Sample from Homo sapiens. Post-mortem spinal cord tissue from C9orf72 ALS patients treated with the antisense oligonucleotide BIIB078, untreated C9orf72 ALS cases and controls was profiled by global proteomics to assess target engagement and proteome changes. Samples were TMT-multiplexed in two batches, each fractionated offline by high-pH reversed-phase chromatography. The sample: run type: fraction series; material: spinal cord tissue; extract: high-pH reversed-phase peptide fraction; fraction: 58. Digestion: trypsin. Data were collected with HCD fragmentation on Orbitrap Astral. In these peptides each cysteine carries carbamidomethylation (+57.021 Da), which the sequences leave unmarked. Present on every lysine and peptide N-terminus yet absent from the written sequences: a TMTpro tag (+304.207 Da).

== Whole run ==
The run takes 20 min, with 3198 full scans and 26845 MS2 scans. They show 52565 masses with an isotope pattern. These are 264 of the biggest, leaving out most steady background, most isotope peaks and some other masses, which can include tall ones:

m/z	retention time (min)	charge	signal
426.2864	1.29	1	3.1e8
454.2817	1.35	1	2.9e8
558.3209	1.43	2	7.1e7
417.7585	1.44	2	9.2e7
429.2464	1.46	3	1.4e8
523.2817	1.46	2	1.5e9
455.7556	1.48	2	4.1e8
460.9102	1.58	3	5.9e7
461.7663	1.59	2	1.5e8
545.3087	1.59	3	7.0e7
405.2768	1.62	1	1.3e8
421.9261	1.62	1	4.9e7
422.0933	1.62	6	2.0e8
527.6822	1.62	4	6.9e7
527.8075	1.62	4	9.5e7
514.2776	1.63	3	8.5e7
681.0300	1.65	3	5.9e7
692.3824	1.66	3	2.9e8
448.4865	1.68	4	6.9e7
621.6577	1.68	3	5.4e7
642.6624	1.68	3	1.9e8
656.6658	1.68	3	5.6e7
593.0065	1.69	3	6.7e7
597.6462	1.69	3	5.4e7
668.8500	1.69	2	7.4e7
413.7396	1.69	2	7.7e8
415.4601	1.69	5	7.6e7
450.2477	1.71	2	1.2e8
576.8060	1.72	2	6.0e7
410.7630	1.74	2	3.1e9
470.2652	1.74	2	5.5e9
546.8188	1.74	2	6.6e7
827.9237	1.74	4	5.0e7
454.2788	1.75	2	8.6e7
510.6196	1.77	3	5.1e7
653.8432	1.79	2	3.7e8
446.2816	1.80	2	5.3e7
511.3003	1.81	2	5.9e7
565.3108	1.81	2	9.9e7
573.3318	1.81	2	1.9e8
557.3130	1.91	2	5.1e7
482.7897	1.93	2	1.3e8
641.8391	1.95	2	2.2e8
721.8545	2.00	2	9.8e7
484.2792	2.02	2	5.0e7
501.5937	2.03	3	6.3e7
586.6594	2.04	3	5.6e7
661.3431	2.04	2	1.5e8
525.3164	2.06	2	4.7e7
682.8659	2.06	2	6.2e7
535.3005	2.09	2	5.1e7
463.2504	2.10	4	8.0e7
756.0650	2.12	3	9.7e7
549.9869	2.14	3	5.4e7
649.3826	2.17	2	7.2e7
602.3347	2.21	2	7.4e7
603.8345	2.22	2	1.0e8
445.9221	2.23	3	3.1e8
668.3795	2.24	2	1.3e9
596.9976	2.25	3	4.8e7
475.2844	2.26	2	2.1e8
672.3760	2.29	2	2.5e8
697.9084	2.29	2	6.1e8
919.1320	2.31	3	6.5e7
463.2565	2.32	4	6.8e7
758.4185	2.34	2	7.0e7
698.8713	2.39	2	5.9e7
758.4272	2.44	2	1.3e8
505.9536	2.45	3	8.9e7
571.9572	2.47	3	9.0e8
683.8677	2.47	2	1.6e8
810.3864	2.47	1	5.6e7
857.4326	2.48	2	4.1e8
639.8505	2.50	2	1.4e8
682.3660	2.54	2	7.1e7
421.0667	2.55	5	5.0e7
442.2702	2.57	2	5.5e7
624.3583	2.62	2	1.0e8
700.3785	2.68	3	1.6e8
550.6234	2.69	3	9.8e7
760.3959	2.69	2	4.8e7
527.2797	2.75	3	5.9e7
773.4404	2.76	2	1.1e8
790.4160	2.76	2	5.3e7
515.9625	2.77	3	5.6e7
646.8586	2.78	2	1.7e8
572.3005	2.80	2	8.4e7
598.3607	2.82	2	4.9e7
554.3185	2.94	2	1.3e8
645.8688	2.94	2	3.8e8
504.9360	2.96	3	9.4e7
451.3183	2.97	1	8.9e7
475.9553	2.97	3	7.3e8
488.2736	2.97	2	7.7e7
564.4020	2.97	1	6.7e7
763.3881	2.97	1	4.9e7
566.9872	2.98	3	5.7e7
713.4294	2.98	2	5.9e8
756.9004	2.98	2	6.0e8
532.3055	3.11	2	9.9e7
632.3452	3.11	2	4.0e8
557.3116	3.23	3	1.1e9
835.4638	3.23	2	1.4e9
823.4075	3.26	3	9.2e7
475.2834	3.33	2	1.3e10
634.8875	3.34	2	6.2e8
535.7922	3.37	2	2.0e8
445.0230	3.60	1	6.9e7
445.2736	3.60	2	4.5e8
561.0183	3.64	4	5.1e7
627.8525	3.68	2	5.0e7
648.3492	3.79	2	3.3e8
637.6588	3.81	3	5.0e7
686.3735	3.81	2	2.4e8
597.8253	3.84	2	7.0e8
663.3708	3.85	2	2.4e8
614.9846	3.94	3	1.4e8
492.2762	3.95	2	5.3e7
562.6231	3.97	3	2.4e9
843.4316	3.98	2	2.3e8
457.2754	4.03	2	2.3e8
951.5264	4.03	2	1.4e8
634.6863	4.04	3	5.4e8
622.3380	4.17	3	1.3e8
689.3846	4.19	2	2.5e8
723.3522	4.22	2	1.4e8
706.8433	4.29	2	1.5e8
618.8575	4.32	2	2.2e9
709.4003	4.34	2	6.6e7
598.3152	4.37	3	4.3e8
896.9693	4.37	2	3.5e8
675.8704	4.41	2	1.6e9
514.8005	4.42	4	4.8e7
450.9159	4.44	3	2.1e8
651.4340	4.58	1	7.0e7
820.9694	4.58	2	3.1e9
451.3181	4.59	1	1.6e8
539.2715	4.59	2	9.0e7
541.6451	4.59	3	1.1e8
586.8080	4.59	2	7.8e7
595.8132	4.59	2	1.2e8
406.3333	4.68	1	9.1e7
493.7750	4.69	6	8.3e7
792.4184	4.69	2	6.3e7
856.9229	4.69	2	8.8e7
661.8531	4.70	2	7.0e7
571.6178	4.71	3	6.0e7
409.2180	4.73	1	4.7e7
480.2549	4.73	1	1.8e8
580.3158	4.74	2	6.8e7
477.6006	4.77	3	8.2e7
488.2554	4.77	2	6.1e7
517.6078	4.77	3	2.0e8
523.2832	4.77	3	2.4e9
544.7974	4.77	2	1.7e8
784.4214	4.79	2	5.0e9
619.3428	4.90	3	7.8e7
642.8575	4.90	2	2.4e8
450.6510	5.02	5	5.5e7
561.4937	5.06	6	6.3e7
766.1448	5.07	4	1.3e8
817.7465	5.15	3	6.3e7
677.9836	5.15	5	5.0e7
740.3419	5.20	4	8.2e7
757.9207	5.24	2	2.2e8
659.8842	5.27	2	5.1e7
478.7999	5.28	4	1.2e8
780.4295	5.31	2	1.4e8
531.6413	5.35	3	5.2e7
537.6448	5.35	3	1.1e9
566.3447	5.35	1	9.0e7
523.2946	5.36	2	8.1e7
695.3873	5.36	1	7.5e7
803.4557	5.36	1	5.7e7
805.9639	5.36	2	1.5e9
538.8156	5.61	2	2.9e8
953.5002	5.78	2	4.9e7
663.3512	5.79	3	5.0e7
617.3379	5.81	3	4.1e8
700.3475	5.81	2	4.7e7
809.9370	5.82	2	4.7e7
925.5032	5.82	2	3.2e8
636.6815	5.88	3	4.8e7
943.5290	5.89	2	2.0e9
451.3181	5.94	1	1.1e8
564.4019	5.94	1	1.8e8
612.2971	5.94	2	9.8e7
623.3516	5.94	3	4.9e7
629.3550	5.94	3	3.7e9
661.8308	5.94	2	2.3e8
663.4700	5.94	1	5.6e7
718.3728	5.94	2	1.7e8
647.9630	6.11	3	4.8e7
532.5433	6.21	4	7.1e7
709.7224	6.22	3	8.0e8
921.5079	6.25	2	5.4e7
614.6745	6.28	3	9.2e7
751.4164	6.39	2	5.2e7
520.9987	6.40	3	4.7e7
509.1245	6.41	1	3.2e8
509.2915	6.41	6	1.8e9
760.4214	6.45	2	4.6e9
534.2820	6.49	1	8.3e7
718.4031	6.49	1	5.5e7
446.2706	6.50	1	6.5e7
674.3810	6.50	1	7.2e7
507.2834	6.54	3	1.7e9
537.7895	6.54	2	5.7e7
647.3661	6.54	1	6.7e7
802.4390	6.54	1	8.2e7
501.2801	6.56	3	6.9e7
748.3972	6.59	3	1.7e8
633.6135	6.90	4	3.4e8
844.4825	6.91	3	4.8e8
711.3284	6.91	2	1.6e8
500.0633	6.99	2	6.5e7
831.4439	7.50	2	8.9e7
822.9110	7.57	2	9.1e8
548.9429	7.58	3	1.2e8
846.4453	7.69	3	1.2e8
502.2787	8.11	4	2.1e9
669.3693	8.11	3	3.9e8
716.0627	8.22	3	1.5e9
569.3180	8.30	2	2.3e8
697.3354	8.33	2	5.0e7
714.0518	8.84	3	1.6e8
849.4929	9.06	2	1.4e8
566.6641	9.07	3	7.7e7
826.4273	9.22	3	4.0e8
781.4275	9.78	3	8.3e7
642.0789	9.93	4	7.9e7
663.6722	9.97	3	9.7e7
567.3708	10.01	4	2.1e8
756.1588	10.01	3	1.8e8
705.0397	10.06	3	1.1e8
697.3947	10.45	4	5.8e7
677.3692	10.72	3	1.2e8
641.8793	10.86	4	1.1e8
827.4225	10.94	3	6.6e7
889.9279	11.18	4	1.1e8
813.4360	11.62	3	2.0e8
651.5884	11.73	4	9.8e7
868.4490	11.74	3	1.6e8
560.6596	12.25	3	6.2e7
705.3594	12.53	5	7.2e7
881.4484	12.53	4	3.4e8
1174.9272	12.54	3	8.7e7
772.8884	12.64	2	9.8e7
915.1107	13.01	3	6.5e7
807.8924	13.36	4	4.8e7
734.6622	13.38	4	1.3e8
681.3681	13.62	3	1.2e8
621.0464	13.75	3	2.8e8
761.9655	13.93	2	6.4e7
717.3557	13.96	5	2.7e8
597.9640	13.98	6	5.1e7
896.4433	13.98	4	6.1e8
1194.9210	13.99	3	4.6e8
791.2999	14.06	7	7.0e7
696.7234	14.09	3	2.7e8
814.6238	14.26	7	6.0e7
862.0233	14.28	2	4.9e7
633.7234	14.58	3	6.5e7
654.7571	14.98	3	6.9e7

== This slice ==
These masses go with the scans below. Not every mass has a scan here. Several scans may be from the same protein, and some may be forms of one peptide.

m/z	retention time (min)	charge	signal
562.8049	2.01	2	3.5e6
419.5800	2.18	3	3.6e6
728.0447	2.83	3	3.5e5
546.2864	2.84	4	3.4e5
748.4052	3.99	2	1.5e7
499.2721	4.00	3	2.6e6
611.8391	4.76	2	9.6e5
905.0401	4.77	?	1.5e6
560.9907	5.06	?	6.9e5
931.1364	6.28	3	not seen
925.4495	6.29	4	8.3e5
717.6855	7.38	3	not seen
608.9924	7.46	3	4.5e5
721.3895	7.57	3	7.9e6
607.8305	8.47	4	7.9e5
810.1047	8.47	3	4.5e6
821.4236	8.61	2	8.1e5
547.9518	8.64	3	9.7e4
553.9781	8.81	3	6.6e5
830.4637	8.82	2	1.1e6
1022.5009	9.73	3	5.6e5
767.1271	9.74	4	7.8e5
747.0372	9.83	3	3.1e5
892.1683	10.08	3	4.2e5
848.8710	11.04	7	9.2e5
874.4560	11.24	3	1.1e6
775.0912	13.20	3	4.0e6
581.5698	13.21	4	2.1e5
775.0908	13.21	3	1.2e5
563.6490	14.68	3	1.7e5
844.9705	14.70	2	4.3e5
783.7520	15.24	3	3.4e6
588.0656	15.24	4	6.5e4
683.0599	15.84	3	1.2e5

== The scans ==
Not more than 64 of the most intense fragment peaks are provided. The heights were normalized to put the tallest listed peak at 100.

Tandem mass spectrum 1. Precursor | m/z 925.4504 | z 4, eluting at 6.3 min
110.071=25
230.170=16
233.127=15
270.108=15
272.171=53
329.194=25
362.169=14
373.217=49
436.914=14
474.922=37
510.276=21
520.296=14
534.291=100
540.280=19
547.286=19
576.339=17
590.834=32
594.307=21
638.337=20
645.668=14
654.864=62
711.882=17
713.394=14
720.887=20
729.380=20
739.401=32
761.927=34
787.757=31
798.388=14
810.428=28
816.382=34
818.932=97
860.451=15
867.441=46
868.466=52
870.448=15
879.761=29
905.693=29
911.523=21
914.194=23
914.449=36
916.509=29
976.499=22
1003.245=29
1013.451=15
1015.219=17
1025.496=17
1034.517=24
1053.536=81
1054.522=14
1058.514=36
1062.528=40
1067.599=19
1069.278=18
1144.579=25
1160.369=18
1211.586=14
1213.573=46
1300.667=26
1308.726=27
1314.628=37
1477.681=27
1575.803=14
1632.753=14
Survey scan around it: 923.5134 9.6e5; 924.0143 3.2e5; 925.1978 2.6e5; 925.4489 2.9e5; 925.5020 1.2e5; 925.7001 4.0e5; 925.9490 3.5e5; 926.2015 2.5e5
Proposed peptides:
#1 RDYSLQIQNVDVTDDGPYTCSVQTQHTPR selected as M+1 - 99%
Peaks accounted for: 534.291 (b6^2), 818.932 (b11^2), 1053.536 (y9), 654.864 (b8^2), 272.171 (y2), 868.466 (b12^2), 373.217 (y3), 1213.573 (y10), 867.441 (y7), 1062.528 (b16^2), 1314.628 (y11), 816.382 (y14^2), 590.834 (b7^2), 739.401 (b3), 810.428 (b11-NH3^2), 1477.681 (y12), 1308.726 (b8), 110.071 (imm(H)), 976.499 (b14^2), 510.276 (y4), 638.337 (y5), 1025.496 (b15-NH3^2), 576.339 (b2), 711.882 (b9^2), 270.108 (internal DGP), 362.169 (internal PYT)

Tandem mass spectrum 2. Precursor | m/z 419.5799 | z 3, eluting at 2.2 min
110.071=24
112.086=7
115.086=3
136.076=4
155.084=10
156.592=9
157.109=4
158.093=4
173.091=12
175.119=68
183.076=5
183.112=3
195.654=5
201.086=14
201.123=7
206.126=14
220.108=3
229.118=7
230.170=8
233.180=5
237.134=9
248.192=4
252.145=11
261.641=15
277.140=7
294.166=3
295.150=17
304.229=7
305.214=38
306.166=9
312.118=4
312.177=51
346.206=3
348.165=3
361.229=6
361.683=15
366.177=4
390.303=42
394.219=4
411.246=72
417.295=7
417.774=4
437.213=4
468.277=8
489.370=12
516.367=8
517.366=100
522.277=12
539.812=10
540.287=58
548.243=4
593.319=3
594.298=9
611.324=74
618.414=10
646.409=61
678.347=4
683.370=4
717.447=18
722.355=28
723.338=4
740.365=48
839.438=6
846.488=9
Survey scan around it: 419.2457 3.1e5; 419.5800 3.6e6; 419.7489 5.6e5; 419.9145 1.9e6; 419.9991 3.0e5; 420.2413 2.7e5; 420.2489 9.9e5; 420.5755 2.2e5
Proposed peptides:
#1 LVEAEVHR - 99%
Peaks accounted for: 517.366 (b2), 611.324 (y5), 411.246 (y3), 175.119 (y1), 646.409 (b3), 540.287 (y4), 312.177 (y2), 740.365 (y6), 390.303 (a1), 305.214 (whole tag), 722.355 (y6-H2O), 110.071 (imm(H)), 717.447 (b4), 295.150 (y2-NH3), 361.683 (y6-H2O^2), 261.641 (y4-H2O^2), 201.086 (internal EA), 206.126 (y3^2), 522.277 (y4-H2O), 173.091 (internal EA-CO), 489.370 (a2), 618.414 (a3), 594.298 (y5-NH3), 846.488 (b5), 156.592 (y2^2), 306.166 (y5^2), 237.134 (internal VH), 201.123 (internal VE-CO), 229.118 (internal VE), 112.086 (imm(R-NH3)), 839.438 (y7), 183.076 (internal EA-H2O), 437.213 (internal AEVH), 394.219 (y3-NH3), 723.338 (y6-NH3), 157.109 (y1-H2O), 158.093 (y1-NH3), 366.177 (internal EVH), 593.319 (y5-H2O), 294.166 (y2-H2O), 348.165 (internal EVH-H2O)

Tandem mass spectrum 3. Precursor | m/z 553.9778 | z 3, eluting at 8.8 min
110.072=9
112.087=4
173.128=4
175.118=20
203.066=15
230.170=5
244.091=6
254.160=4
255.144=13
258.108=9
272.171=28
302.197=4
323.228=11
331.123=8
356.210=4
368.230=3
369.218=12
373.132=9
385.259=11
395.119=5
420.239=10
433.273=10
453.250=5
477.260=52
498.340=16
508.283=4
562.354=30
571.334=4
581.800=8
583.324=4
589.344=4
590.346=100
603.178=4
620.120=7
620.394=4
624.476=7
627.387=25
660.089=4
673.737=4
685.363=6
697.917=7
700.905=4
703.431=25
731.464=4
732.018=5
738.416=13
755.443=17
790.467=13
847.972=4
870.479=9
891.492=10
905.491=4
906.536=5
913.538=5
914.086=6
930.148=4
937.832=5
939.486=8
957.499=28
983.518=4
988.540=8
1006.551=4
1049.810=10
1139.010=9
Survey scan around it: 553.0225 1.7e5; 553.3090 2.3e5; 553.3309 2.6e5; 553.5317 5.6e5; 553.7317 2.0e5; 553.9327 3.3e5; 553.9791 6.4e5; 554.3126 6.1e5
Proposed peptides:
#1 N[+0.9840]GIISDQELLPR - 99%
Peaks accounted for: 590.346 (b3), 477.260 (b2), 562.354 (a3), 272.171 (y2), 957.499 (y8), 703.431 (b4), 627.387 (y5), 175.118 (y1), 755.443 (y6), 498.340 (y4), 203.066 (internal SD), 255.144 (y2-NH3), 790.467 (b5), 738.416 (y6-NH3), 369.218 (y6-H2O^2), 385.259 (y3), 420.239 (b1), 258.108 (internal QE), 870.479 (y7), 939.486 (y8-H2O), 331.123 (internal SDQ), 244.091 (internal DQ), 254.160 (y2-H2O), 583.324 (y10-H2O^2), 112.087 (imm(R-NH3)), 905.491 (b6), 368.230 (y3-NH3)

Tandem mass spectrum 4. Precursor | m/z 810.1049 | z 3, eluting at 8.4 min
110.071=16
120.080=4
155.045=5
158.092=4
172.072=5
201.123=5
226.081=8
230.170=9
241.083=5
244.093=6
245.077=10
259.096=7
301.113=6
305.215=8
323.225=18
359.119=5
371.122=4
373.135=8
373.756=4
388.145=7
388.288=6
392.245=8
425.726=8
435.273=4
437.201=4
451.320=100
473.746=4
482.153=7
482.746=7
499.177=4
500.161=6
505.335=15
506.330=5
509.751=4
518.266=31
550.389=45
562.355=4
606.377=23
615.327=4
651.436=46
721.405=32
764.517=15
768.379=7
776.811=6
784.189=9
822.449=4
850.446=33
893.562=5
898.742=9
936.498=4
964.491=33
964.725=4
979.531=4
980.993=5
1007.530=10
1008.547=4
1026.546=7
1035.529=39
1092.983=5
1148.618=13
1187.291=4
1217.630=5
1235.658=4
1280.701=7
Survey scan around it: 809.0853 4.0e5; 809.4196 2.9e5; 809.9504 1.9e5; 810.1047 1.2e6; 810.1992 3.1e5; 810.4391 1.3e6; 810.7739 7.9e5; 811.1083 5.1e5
Proposed peptides:
#1 SLTDENALSGNEELTVK - 99%
Peaks accounted for: 451.320 (y1), 651.436 (y3), 550.389 (y2), 1035.529 (b7), 964.491 (b6), 850.446 (b5), 721.405 (b4), 606.377 (b3), 764.517 (y4), 505.335 (b2), 1148.618 (b8), 245.077 (internal DE), 1007.530 (a7), 392.245 (b1), 305.215 (whole tag), 373.135 (internal NEE), 226.081 (internal EN-H2O), 1280.701 (y9), 388.145 (internal SGNE), 244.093 (internal EN), 301.113 (internal GNE), 359.119 (internal DEN), 172.072 (internal GN), 1217.630 (b9-H2O), 893.562 (y5), 201.123 (internal LS), 373.756 (y4-H2O^2), 822.449 (a5), 936.498 (a6)

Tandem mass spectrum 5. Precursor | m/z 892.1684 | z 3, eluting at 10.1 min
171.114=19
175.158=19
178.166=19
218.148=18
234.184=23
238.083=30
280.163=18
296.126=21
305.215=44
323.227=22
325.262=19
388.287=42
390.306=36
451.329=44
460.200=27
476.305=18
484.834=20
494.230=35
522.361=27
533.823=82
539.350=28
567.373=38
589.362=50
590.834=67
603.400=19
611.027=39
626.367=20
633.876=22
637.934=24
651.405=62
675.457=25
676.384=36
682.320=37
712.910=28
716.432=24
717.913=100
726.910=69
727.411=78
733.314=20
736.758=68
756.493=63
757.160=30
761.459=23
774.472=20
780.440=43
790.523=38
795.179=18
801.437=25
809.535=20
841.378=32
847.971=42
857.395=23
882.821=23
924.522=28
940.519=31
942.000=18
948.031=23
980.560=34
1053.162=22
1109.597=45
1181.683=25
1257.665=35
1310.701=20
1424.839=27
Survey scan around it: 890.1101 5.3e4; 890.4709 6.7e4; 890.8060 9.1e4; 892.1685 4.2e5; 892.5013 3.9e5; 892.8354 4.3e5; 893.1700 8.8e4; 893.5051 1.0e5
Proposed peptides:
#1 KVDDDLGTIESLEEAK - 99%
Peaks accounted for: 717.913 (b8-H2O^2), 533.823 (b4^2), 727.411 (b8^2 isotope), 726.910 (b8^2), 651.405 (y3), 1109.597 (y7), 305.215 (whole tag), 451.329 (y1), 780.440 (y4), 847.971 (b10^2), 676.384 (b7^2), 980.560 (y6), 522.361 (y2), 1181.683 (b5), 948.031 (b12^2), 476.305 (b3^2)

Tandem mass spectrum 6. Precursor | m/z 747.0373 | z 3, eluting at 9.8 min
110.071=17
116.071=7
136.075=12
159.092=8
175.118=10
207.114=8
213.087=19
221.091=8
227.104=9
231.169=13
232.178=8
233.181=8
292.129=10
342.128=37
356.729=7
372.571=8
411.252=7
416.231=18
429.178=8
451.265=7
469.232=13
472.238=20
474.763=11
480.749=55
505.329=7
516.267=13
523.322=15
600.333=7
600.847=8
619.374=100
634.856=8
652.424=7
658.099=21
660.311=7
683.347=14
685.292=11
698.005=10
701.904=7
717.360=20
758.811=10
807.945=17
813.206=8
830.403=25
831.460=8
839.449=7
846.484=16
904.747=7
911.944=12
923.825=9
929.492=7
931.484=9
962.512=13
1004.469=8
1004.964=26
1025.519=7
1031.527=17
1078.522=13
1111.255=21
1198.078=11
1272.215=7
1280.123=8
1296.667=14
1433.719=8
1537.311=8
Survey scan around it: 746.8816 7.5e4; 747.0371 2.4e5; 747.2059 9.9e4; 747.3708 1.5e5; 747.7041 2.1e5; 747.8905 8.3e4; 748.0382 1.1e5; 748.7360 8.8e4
Proposed peptides:
#1 FACNGTVIEHPEYGEVI - 60%
Peaks accounted for: 1004.964 (b15^2), 830.403 (b12^2), 717.360 (b10^2), 472.238 (y8^2), 110.071 (imm(H)), 523.322 (b2), 683.347 (b3), 1296.667 (b9), 231.169 (y2), 136.075 (imm(Y)), 911.944 (b13^2), 1433.719 (b10)

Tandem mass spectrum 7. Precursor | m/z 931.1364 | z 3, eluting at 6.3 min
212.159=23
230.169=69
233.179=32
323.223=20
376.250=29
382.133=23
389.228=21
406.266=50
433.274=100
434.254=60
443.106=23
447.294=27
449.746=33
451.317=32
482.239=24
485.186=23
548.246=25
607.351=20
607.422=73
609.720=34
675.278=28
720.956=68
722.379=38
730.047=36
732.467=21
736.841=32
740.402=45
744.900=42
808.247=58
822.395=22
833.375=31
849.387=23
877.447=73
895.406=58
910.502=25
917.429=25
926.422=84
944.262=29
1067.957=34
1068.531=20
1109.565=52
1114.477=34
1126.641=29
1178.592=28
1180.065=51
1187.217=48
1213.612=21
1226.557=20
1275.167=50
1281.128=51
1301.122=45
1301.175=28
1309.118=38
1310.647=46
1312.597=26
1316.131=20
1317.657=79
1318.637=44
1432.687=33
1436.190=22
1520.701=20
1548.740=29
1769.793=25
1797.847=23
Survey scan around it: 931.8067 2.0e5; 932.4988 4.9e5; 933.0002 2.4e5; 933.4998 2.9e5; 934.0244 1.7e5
Proposed peptides:
#1 QEFEVMEDHAGTYGLGDRK selected as M+1 - 65%
Peaks accounted for: 433.274 (b1), 607.422 (y2), 451.317 (y1), 1312.597 (b8), 1520.701 (b10), 1068.531 (b6), 607.351 (y8^2)

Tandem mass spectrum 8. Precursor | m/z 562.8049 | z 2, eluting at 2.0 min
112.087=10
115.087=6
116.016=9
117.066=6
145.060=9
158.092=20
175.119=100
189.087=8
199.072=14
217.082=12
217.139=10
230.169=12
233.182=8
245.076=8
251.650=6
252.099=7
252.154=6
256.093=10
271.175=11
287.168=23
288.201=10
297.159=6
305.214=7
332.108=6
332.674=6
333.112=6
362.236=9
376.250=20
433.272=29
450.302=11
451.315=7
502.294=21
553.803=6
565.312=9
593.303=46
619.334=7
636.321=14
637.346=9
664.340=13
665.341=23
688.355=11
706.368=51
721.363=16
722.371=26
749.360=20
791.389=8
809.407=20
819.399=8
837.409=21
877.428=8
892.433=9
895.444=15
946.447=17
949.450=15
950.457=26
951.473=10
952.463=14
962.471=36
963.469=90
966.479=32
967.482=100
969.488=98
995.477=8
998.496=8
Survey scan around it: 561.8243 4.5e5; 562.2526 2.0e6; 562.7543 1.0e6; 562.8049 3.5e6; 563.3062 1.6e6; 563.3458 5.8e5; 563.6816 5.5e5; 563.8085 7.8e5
Proposed peptides:
#1 AGEGSMLR - 99%
Peaks accounted for: 175.119 (y1), 706.368 (b5), 433.272 (b2), 837.409 (b6), 749.360 (y7), 376.250 (b1), 158.092 (y1-NH3), 271.175 (y2-NH3), 688.355 (b5-H2O), 288.201 (y2), 112.087 (imm(R-NH3)), 819.399 (b6-H2O), 619.334 (b4), 305.214 (whole tag), 553.803 (precursor-H2O^2)

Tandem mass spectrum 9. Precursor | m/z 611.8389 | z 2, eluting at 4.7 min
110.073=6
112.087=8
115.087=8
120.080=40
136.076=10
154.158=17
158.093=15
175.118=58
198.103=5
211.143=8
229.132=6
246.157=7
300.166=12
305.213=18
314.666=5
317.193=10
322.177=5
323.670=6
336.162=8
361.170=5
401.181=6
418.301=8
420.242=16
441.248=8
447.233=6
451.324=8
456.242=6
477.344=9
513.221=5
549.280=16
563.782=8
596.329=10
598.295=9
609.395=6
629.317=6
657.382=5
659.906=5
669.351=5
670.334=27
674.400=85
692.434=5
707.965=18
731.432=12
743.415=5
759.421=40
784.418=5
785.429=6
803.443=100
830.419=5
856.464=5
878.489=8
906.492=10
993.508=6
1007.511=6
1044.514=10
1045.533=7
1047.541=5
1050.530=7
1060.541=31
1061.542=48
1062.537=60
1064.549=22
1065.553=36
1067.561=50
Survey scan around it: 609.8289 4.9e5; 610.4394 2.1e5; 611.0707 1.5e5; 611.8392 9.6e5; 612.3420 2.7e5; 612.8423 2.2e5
Proposed peptides:
#1 DEPLFAAR - 99%
Peaks accounted for: 803.443 (y7), 674.400 (y6), 175.118 (y1), 759.421 (b4), 120.080 (imm(F)), 305.213 (whole tag), 549.280 (b2), 420.242 (b1), 158.093 (y1-NH3), 300.166 (y3-NH3), 731.432 (a4), 317.193 (y3), 906.492 (b5), 112.087 (imm(R-NH3)), 211.143 (internal PL), 878.489 (a5), 246.157 (y2), 447.233 (y4-NH3), 229.132 (y2-NH3), 785.429 (y7-H2O), 657.382 (y6-NH3)

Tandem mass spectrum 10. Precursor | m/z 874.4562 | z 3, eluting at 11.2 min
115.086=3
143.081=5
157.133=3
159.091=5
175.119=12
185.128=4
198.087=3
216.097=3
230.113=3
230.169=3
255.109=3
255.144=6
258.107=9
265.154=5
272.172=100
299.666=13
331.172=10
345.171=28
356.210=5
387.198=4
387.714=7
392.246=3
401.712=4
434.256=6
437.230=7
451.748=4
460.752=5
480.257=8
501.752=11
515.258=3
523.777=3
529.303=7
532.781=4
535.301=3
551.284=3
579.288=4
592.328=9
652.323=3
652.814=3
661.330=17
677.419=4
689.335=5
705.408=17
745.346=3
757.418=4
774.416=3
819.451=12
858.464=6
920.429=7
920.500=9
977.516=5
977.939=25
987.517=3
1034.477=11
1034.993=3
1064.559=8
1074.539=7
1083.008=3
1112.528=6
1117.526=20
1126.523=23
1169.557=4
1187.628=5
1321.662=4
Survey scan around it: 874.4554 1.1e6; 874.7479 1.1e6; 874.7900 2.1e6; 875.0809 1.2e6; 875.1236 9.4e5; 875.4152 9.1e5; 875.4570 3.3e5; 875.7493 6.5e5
Proposed peptides:
#1 ETGINTGSQELLSETGISLDPR - 99%
Peaks accounted for: 272.172 (y2), 705.408 (b4), 819.451 (b5), 175.119 (y1), 258.107 (internal QE), 920.500 (b6), 592.328 (b3), 1064.559 (b8), 1074.539 (y10), 858.464 (y8), 255.144 (y2-NH3), 434.256 (b1), 1187.628 (y11), 977.516 (b7), 677.419 (a4), 1321.662 (b10), 387.198 (y3), 757.418 (y7), 216.097 (internal NT), 987.517 (y9), 230.113 (internal QE-CO), 535.301 (b2), 198.087 (internal NT-H2O)

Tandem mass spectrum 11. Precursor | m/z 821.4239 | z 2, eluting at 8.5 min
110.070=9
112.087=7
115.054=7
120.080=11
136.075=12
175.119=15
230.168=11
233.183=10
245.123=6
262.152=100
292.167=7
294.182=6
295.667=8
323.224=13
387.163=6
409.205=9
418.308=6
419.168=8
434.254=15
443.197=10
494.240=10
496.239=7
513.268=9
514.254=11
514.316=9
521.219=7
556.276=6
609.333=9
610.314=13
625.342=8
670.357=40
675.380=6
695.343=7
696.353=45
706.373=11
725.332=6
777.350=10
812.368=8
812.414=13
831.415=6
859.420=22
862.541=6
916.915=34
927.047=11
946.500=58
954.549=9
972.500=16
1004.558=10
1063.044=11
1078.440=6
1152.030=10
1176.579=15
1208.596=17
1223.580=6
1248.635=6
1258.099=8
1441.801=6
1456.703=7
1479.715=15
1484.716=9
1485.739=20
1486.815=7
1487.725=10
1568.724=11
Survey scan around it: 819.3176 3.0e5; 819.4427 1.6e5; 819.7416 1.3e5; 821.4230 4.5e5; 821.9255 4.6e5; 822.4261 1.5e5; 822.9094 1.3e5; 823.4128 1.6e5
Proposed peptides:
#1 EFDYLPPVDSR - 99%
Peaks accounted for: 262.152 (y2), 946.500 (y8), 696.353 (b3), 670.357 (y6), 859.420 (b4), 1208.596 (y10), 972.500 (b5), 434.254 (b1), 175.119 (y1), 812.414 (precursor-H2O^2), 136.075 (imm(Y)), 120.080 (imm(F)), 409.205 (internal PPVD), 112.087 (imm(R-NH3)), 496.239 (internal PPVDS), 556.276 (y5-NH3), 245.123 (y2-NH3), 294.182 (internal PPV)

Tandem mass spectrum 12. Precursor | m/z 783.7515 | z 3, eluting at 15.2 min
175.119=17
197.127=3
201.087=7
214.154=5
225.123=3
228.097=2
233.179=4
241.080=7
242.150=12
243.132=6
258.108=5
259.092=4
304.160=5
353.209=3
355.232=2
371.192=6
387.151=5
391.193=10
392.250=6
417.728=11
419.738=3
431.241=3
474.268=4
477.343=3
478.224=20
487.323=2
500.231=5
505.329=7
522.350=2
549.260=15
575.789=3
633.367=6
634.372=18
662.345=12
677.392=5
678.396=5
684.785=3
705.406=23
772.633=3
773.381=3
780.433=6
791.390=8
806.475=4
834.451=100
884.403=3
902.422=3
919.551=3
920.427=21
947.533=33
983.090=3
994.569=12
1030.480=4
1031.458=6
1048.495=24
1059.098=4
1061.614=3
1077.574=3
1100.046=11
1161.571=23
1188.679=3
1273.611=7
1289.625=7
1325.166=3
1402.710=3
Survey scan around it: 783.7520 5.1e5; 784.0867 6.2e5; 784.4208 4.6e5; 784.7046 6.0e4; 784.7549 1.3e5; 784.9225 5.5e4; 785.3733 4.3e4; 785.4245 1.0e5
Proposed peptides:
#1 SLEAEILQLQEELASSER - 99%
Peaks accounted for: 834.451 (b5), 947.533 (b6), 1048.495 (y9), 1161.571 (y10), 705.406 (b4), 920.427 (y8), 478.224 (y4), 634.372 (b3), 175.119 (y1), 549.260 (y5), 242.150 (internal LQ), 662.345 (y6), 391.193 (y3), 791.390 (y7), 201.087 (internal EA), 505.329 (b2), 241.080 (internal EE-H2O), 1289.625 (y11), 371.192 (internal LQE), 243.132 (internal LE), 392.250 (b1), 1031.458 (y9-NH3), 387.151 (internal QEE), 214.154 (internal LQ-CO), 500.231 (internal LQEE), 304.160 (y2), 258.108 (internal QE), 1030.480 (y9-H2O), 259.092 (internal EE), 773.381 (y7-H2O), 1402.710 (y12), 225.123 (internal LE-H2O), 902.422 (y8-H2O), 1188.679 (b8), 487.323 (b2-H2O), 355.232 (internal ILQ)

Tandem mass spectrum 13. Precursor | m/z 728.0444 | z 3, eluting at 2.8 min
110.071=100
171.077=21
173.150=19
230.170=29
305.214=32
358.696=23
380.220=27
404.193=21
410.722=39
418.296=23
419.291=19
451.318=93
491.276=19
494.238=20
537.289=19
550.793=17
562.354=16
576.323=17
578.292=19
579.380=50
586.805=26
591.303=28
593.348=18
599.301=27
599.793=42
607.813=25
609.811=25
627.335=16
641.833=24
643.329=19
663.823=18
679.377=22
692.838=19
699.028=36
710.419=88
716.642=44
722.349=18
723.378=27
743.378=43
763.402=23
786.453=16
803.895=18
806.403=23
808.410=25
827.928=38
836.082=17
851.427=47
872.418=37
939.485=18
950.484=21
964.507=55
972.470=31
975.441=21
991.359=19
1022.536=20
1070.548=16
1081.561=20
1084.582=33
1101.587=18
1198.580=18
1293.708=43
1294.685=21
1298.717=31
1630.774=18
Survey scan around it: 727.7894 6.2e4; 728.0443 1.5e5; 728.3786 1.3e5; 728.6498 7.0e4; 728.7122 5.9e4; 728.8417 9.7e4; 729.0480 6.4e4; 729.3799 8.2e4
Proposed peptides:
#1 R[+0.9840]MEELHNQEMQK - 90%
Peaks accounted for: 110.071 (imm(H)), 451.318 (y1), 710.419 (y3), 964.507 (b5), 579.380 (y2), 851.427 (b4), 599.793 (b7-NH3^2), 305.214 (whole tag), 599.301 (b7-H2O^2), 609.811 (y7^2), 950.484 (y5-NH3), 494.238 (internal ELHN), 1081.561 (y6), 1198.580 (b7-NH3), 593.348 (b2), 663.823 (b8-NH3^2), 562.354 (y2-NH3)

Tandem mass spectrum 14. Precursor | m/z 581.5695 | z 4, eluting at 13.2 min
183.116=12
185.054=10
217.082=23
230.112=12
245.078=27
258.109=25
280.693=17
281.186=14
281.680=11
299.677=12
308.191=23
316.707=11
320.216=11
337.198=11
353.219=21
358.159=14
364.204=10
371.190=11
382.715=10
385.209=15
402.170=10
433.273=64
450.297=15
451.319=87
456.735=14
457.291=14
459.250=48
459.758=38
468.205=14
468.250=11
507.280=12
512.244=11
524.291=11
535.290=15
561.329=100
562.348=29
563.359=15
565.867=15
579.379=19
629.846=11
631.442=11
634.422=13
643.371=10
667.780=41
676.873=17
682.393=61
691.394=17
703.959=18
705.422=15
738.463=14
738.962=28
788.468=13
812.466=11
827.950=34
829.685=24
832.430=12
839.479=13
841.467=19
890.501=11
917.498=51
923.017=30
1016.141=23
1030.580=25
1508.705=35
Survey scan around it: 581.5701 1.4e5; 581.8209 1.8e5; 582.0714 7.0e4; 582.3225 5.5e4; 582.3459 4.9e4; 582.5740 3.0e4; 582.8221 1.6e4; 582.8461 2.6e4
Proposed peptides:
#1 QQVQELLDELDEQK - 99%
Peaks accounted for: 561.329 (b2), 451.319 (y1), 433.273 (b1), 917.498 (b5), 459.758 (y5-H2O^2), 562.348 (y2-NH3), 1030.580 (b6), 579.379 (y2), 691.394 (y3-NH3), 358.159 (internal LDE), 788.468 (b4), 832.430 (y11^2), 371.190 (internal QEL), 524.291 (y6-H2O^2), 281.680 (y2-NH3^2), 643.371 (b3-NH3)

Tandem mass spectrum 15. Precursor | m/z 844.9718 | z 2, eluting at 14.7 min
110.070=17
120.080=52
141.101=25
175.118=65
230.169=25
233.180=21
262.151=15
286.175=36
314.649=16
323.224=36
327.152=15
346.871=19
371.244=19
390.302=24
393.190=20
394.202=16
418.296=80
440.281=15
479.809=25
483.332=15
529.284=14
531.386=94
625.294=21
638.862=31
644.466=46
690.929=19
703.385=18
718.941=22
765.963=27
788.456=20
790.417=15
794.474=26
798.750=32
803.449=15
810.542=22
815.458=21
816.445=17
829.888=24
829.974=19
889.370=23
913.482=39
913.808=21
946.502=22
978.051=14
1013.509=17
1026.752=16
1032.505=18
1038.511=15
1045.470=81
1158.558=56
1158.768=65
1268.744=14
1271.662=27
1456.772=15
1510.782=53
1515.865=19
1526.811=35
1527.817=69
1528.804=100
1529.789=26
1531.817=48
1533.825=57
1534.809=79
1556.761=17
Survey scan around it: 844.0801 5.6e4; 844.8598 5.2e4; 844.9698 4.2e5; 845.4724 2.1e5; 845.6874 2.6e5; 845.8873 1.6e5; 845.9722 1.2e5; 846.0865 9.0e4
Proposed peptides:
#1 ILLPSFSSFMSR - 99%
Peaks accounted for: 531.386 (b2), 1045.470 (y9), 418.296 (b1), 175.118 (y1), 1158.558 (y10), 120.080 (imm(F)), 644.466 (b3), 1271.662 (y11), 390.302 (a1), 810.542 (b5-H2O), 393.190 (y3), 262.151 (y2)

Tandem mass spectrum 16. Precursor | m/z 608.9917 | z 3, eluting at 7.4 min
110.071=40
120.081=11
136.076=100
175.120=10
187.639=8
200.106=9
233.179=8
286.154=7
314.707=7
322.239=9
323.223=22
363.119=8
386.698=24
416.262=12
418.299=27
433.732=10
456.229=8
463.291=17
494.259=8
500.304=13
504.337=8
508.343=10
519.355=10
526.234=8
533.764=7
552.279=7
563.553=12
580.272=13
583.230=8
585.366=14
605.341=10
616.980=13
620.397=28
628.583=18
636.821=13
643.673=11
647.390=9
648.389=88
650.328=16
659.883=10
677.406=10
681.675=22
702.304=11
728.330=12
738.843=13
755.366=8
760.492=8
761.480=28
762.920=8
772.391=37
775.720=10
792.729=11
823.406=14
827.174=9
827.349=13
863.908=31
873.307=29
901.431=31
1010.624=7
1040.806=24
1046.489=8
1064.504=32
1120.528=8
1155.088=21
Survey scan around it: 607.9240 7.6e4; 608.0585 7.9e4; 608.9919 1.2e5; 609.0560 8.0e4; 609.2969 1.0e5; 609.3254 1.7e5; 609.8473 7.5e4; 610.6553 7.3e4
Proposed peptides:
#1 ITEIYEGT[-18.0106]SEIQR - 40%
#2 ITEIYEGTS[-18.0106]EIQR - 30%
#3 ITEIYEGTSE[-18.0106]IQR - 20%
Peaks accounted for (top candidate): 136.076 (imm(Y)), 648.389 (b3), 772.391 (y7), 1064.504 (y9), 901.431 (y8), 761.480 (b4), 620.397 (a3), 418.299 (b1), 386.698 (y7^2), 416.262 (y3), 519.355 (b2), 175.120 (y1), 755.366 (y7-NH3), 1046.489 (y9-H2O), 286.154 (y2-NH3)

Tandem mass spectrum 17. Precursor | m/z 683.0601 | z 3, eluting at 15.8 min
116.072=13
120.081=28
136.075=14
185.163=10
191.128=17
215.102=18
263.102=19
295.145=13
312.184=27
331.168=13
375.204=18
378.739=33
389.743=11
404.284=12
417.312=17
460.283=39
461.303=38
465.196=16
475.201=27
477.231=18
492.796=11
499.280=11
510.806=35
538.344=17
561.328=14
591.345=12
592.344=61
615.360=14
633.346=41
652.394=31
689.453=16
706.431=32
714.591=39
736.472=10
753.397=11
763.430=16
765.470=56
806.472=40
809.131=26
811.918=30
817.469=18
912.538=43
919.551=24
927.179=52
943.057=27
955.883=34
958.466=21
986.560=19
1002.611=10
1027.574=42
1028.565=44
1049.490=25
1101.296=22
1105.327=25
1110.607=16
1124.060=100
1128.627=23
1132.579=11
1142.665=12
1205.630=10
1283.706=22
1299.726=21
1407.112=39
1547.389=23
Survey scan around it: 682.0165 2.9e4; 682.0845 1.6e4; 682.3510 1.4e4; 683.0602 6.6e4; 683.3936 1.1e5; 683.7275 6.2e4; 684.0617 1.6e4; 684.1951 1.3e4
Proposed peptides:
#1 VGMLTITDFINILHR - 99%
Peaks accounted for: 592.344 (b3), 765.470 (y6), 912.538 (y7), 1027.574 (y8), 806.472 (b5), 461.303 (b2), 652.394 (y5), 120.081 (imm(F)), 919.551 (b6), 1128.627 (y9), 477.231 (internal ITDF), 375.204 (internal FIN), 538.344 (y4), 1110.607 (y9-H2O), 404.284 (b1), 1002.611 (b7-H2O)

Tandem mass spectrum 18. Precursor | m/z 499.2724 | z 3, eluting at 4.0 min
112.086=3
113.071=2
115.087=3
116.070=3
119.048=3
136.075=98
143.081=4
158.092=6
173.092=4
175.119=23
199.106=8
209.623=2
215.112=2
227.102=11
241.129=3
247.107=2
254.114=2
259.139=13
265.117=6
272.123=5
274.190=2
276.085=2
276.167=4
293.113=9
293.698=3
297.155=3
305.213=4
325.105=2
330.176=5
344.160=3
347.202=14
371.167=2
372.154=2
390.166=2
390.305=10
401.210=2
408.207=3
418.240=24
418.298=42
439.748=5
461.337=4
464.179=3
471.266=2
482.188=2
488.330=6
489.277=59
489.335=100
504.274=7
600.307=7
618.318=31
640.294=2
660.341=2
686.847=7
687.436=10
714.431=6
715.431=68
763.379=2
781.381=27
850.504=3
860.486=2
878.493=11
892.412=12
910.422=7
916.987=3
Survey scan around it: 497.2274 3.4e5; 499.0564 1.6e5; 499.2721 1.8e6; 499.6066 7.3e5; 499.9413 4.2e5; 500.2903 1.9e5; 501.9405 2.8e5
Proposed peptides:
#1 LAPEYEAAATR - 99%
Peaks accounted for: 489.335 (b2), 136.075 (imm(Y)), 715.431 (b4), 489.277 (y5), 418.298 (b1), 618.318 (y6), 781.381 (y7), 418.240 (y4), 175.119 (y1), 347.202 (y3), 259.139 (y2-NH3), 892.412 (y8-H2O), 878.493 (b5), 227.102 (internal PE), 390.305 (a1), 687.436 (a4), 293.113 (internal EY), 199.106 (internal PE-CO), 910.422 (y8), 600.307 (y6-H2O), 265.117 (internal EY-CO), 158.092 (y1-NH3), 330.176 (y3-NH3), 272.123 (internal EAA), 276.167 (y2), 305.213 (whole tag), 143.081 (internal AA), 461.337 (a2), 173.092 (internal AT), 115.087 (internal AA-CO), 112.086 (imm(R-NH3)), 471.266 (y5-H2O), 254.114 (internal EAA-H2O), 390.166 (internal PEY), 860.486 (b5-H2O), 401.210 (y4-NH3), 209.623 (y4^2), 372.154 (internal PEY-H2O), 763.379 (y7-H2O)

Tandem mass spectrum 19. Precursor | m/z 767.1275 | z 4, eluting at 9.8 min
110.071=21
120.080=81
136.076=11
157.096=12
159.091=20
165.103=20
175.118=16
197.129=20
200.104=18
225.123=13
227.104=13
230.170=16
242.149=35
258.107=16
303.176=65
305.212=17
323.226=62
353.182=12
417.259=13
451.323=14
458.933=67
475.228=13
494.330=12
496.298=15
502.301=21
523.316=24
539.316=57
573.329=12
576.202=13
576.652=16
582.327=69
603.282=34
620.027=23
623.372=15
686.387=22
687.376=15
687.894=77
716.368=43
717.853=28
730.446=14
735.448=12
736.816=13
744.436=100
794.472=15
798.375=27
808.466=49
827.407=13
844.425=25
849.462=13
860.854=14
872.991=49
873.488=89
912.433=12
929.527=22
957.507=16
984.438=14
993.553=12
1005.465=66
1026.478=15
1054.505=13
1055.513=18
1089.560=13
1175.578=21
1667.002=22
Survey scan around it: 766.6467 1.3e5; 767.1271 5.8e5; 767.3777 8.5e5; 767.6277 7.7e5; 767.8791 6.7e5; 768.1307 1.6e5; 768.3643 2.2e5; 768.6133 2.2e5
Proposed peptides:
#1 FACN[+0.9840]GTVIEHPEYGEVIQLQGDQR - 99%
Peaks accounted for: 120.080 (imm(F)), 1005.465 (b15^2), 303.176 (y2), 716.368 (y6), 603.282 (y5), 717.853 (b10^2), 798.375 (b4), 844.425 (y7), 523.316 (b2), 1175.578 (b18^2), 110.071 (imm(H)), 1055.513 (b7), 305.212 (whole tag), 957.507 (y8), 175.118 (y1), 475.228 (y4), 827.407 (y7-NH3), 912.433 (b13^2), 136.076 (imm(Y))

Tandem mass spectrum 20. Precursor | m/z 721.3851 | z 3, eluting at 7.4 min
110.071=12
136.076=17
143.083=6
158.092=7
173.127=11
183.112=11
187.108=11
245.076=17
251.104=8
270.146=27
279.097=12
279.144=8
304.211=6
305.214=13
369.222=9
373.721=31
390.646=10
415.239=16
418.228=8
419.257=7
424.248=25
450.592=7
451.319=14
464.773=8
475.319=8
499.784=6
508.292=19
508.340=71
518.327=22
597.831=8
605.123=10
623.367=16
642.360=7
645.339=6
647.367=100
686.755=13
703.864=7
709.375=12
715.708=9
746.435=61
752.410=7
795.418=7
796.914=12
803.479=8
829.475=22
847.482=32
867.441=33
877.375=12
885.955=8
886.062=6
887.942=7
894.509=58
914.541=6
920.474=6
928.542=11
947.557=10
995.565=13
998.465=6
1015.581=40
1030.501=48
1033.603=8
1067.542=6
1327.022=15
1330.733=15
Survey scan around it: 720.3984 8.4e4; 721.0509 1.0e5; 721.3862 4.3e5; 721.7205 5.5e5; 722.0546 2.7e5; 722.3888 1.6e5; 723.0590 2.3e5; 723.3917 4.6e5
Proposed peptides:
#1 NVEVTVSVYDEDGK - 99%
Peaks accounted for: 647.367 (b3), 508.340 (y2), 746.435 (b4), 1030.501 (y6), 1015.581 (b7-H2O), 867.441 (y5), 847.482 (b5), 518.327 (b2), 829.475 (b5-H2O), 136.076 (imm(Y)), 245.076 (internal DE), 623.367 (y3), 451.319 (y1), 305.214 (whole tag), 279.097 (internal YD), 928.542 (b6-H2O), 187.108 (internal VS), 715.708 (precursor-NH3^3), 251.104 (internal YD-CO), 419.257 (b1), 752.410 (y4)

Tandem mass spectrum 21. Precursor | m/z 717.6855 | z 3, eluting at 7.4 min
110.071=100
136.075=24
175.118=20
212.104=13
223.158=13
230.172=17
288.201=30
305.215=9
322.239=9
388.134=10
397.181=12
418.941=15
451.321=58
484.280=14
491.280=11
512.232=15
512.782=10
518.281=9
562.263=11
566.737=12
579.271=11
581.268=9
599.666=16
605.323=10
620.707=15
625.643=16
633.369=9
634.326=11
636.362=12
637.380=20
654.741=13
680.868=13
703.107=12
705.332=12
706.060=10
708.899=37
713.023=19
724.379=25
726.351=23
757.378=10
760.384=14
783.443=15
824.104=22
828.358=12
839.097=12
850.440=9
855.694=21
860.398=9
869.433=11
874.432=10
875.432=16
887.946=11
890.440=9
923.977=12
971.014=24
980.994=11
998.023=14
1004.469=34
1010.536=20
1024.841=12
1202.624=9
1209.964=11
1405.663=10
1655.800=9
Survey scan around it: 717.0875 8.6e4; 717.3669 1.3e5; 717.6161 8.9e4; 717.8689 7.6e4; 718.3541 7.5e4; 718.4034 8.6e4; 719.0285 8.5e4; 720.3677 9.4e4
Proposed peptides:
#1 MFYEEHLHLDDEIR - 99%
Peaks accounted for: 110.071 (imm(H)), 1004.469 (b5), 288.201 (y2), 136.075 (imm(Y)), 175.118 (y1), 1010.536 (y8), 875.432 (b4), 760.384 (y6), 562.263 (b6-H2O^2), 1405.663 (y11), 305.215 (whole tag)

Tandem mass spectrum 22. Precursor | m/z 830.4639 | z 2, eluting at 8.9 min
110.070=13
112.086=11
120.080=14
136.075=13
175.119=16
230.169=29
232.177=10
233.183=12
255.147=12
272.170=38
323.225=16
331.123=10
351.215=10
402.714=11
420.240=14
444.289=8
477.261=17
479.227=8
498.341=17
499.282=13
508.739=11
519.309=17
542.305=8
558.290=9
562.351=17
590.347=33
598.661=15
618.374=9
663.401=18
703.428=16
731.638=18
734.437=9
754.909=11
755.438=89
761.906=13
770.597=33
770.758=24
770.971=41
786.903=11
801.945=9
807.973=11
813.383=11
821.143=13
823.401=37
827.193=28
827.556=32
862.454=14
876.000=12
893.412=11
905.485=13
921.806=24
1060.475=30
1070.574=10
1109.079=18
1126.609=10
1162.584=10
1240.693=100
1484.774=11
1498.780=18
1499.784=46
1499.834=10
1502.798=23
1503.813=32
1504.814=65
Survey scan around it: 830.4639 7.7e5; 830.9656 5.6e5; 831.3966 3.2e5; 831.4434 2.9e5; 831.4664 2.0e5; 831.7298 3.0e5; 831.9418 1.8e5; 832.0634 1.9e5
Same neutral mass as scan 3, at another charge and at about the same time. Shared peaks include that scan's b2, b3, b4, b6, y1, y2, y4 and y6.
Proposed peptides:
#1 N[+0.9840]GIISDQELLPR - 99%
Peaks accounted for: 1240.693 (y11), 755.438 (y6), 272.170 (y2), 590.347 (b3), 477.261 (b2), 562.351 (a3), 498.341 (y4), 175.119 (y1), 703.428 (b4), 420.240 (b1), 905.485 (b6), 255.147 (y2-NH3), 112.086 (imm(R-NH3)), 331.123 (internal SDQ), 1070.574 (y9), 1162.584 (b8)

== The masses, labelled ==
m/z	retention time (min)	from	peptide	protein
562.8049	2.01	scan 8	AGEGSMLR	ITPR2
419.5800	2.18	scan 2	LVEAEVHR	PRKAG1
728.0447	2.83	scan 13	R[+0.9840]MEELHNQEMQK	SFPQ
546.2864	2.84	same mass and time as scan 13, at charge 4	R[+0.9840]MEELHNQEMQK	SFPQ
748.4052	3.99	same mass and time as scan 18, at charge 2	LAPEYEAAATR	PDIA3
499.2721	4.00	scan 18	LAPEYEAAATR	PDIA3
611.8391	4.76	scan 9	DEPLFAAR	ITPR2
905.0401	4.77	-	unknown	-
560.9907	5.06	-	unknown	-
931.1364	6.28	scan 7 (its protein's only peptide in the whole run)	QEFEVMEDHAGTYGLGDRK selected as M+1 (uncertain)	MAPT, if the peptide is right (rests on one peptide)
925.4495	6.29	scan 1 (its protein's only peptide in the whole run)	RDYSLQIQNVDVTDDGPYTCSVQTQHTPR selected as M+1	NEGR1 (rests on one peptide)
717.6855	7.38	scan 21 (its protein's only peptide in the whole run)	MFYEEHLHLDDEIR	ADI1 (rests on one peptide)
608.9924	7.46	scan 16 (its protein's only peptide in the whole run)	ITEIYEGT[-18.0106]SEIQR (site uncertain)	ACADS (rests on one peptide)
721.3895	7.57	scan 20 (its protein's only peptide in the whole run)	NVEVTVSVYDEDGK	DOCK1 (rests on one peptide)
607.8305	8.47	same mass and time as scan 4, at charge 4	SLTDENALSGNEELTVK	HSP90B1
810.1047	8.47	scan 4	SLTDENALSGNEELTVK	HSP90B1
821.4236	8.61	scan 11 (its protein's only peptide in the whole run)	EFDYLPPVDSR	USP24 (rests on one peptide)
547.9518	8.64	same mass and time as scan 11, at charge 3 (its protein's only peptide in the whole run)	EFDYLPPVDSR	USP24 (rests on one peptide)
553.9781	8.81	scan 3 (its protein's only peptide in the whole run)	N[+0.9840]GIISDQELLPR	MTMR10 (rests on one peptide)
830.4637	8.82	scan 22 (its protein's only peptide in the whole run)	N[+0.9840]GIISDQELLPR	MTMR10 (rests on one peptide)
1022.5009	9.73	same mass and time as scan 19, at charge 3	FACN[+0.9840]GTVIEHPEYGEVIQLQGDQR	EIF1B (or a close relative)
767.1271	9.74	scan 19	FACN[+0.9840]GTVIEHPEYGEVIQLQGDQR	EIF1B (or a close relative)
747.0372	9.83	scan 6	FACNGTVIEHPEYGEVI (uncertain)	EIF1B (or a close relative), if the peptide is right
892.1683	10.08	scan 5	KVDDDLGTIESLEEAK	MYH10
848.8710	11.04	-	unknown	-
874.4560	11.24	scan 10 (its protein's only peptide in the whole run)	ETGINTGSQELLSETGISLDPR	CHUK (rests on one peptide)
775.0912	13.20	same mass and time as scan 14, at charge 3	QQVQELLDELDEQK	EPS15
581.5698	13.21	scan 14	QQVQELLDELDEQK	EPS15
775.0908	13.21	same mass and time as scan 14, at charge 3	QQVQELLDELDEQK	EPS15
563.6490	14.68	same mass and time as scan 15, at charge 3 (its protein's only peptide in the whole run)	ILLPSFSSFMSR	GET1 (rests on one peptide)
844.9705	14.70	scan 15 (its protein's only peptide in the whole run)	ILLPSFSSFMSR	GET1 (rests on one peptide)
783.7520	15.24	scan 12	SLEAEILQLQEELASSER	MYH10
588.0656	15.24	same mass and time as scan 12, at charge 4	SLEAEILQLQEELASSER	MYH10
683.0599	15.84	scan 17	VGMLTITDFINILHR	PRKAG1 (or a close relative)

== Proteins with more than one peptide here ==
- Scans 2 and 17: 2 peptides of 5'-AMP-activated protein kinase subunit gamma-1 (PRKAG1, P54619). These scans cover residues 83-97 and 292-299 of its 331 residues. 1 of the peptides could also come from a close relative.
- Scans 5 and 12: 2 peptides of Myosin-10 (MYH10, P35580). These scans cover residues 1379-1394 and 1684-1701 of its 1976 residues.
- Scans 8 and 9: 2 peptides of Inositol 1,4,5-trisphosphate-gated calcium channel ITPR2 (ITPR2, Q14571). These scans cover residues 530-537 and 2510-2517 of its 2701 residues.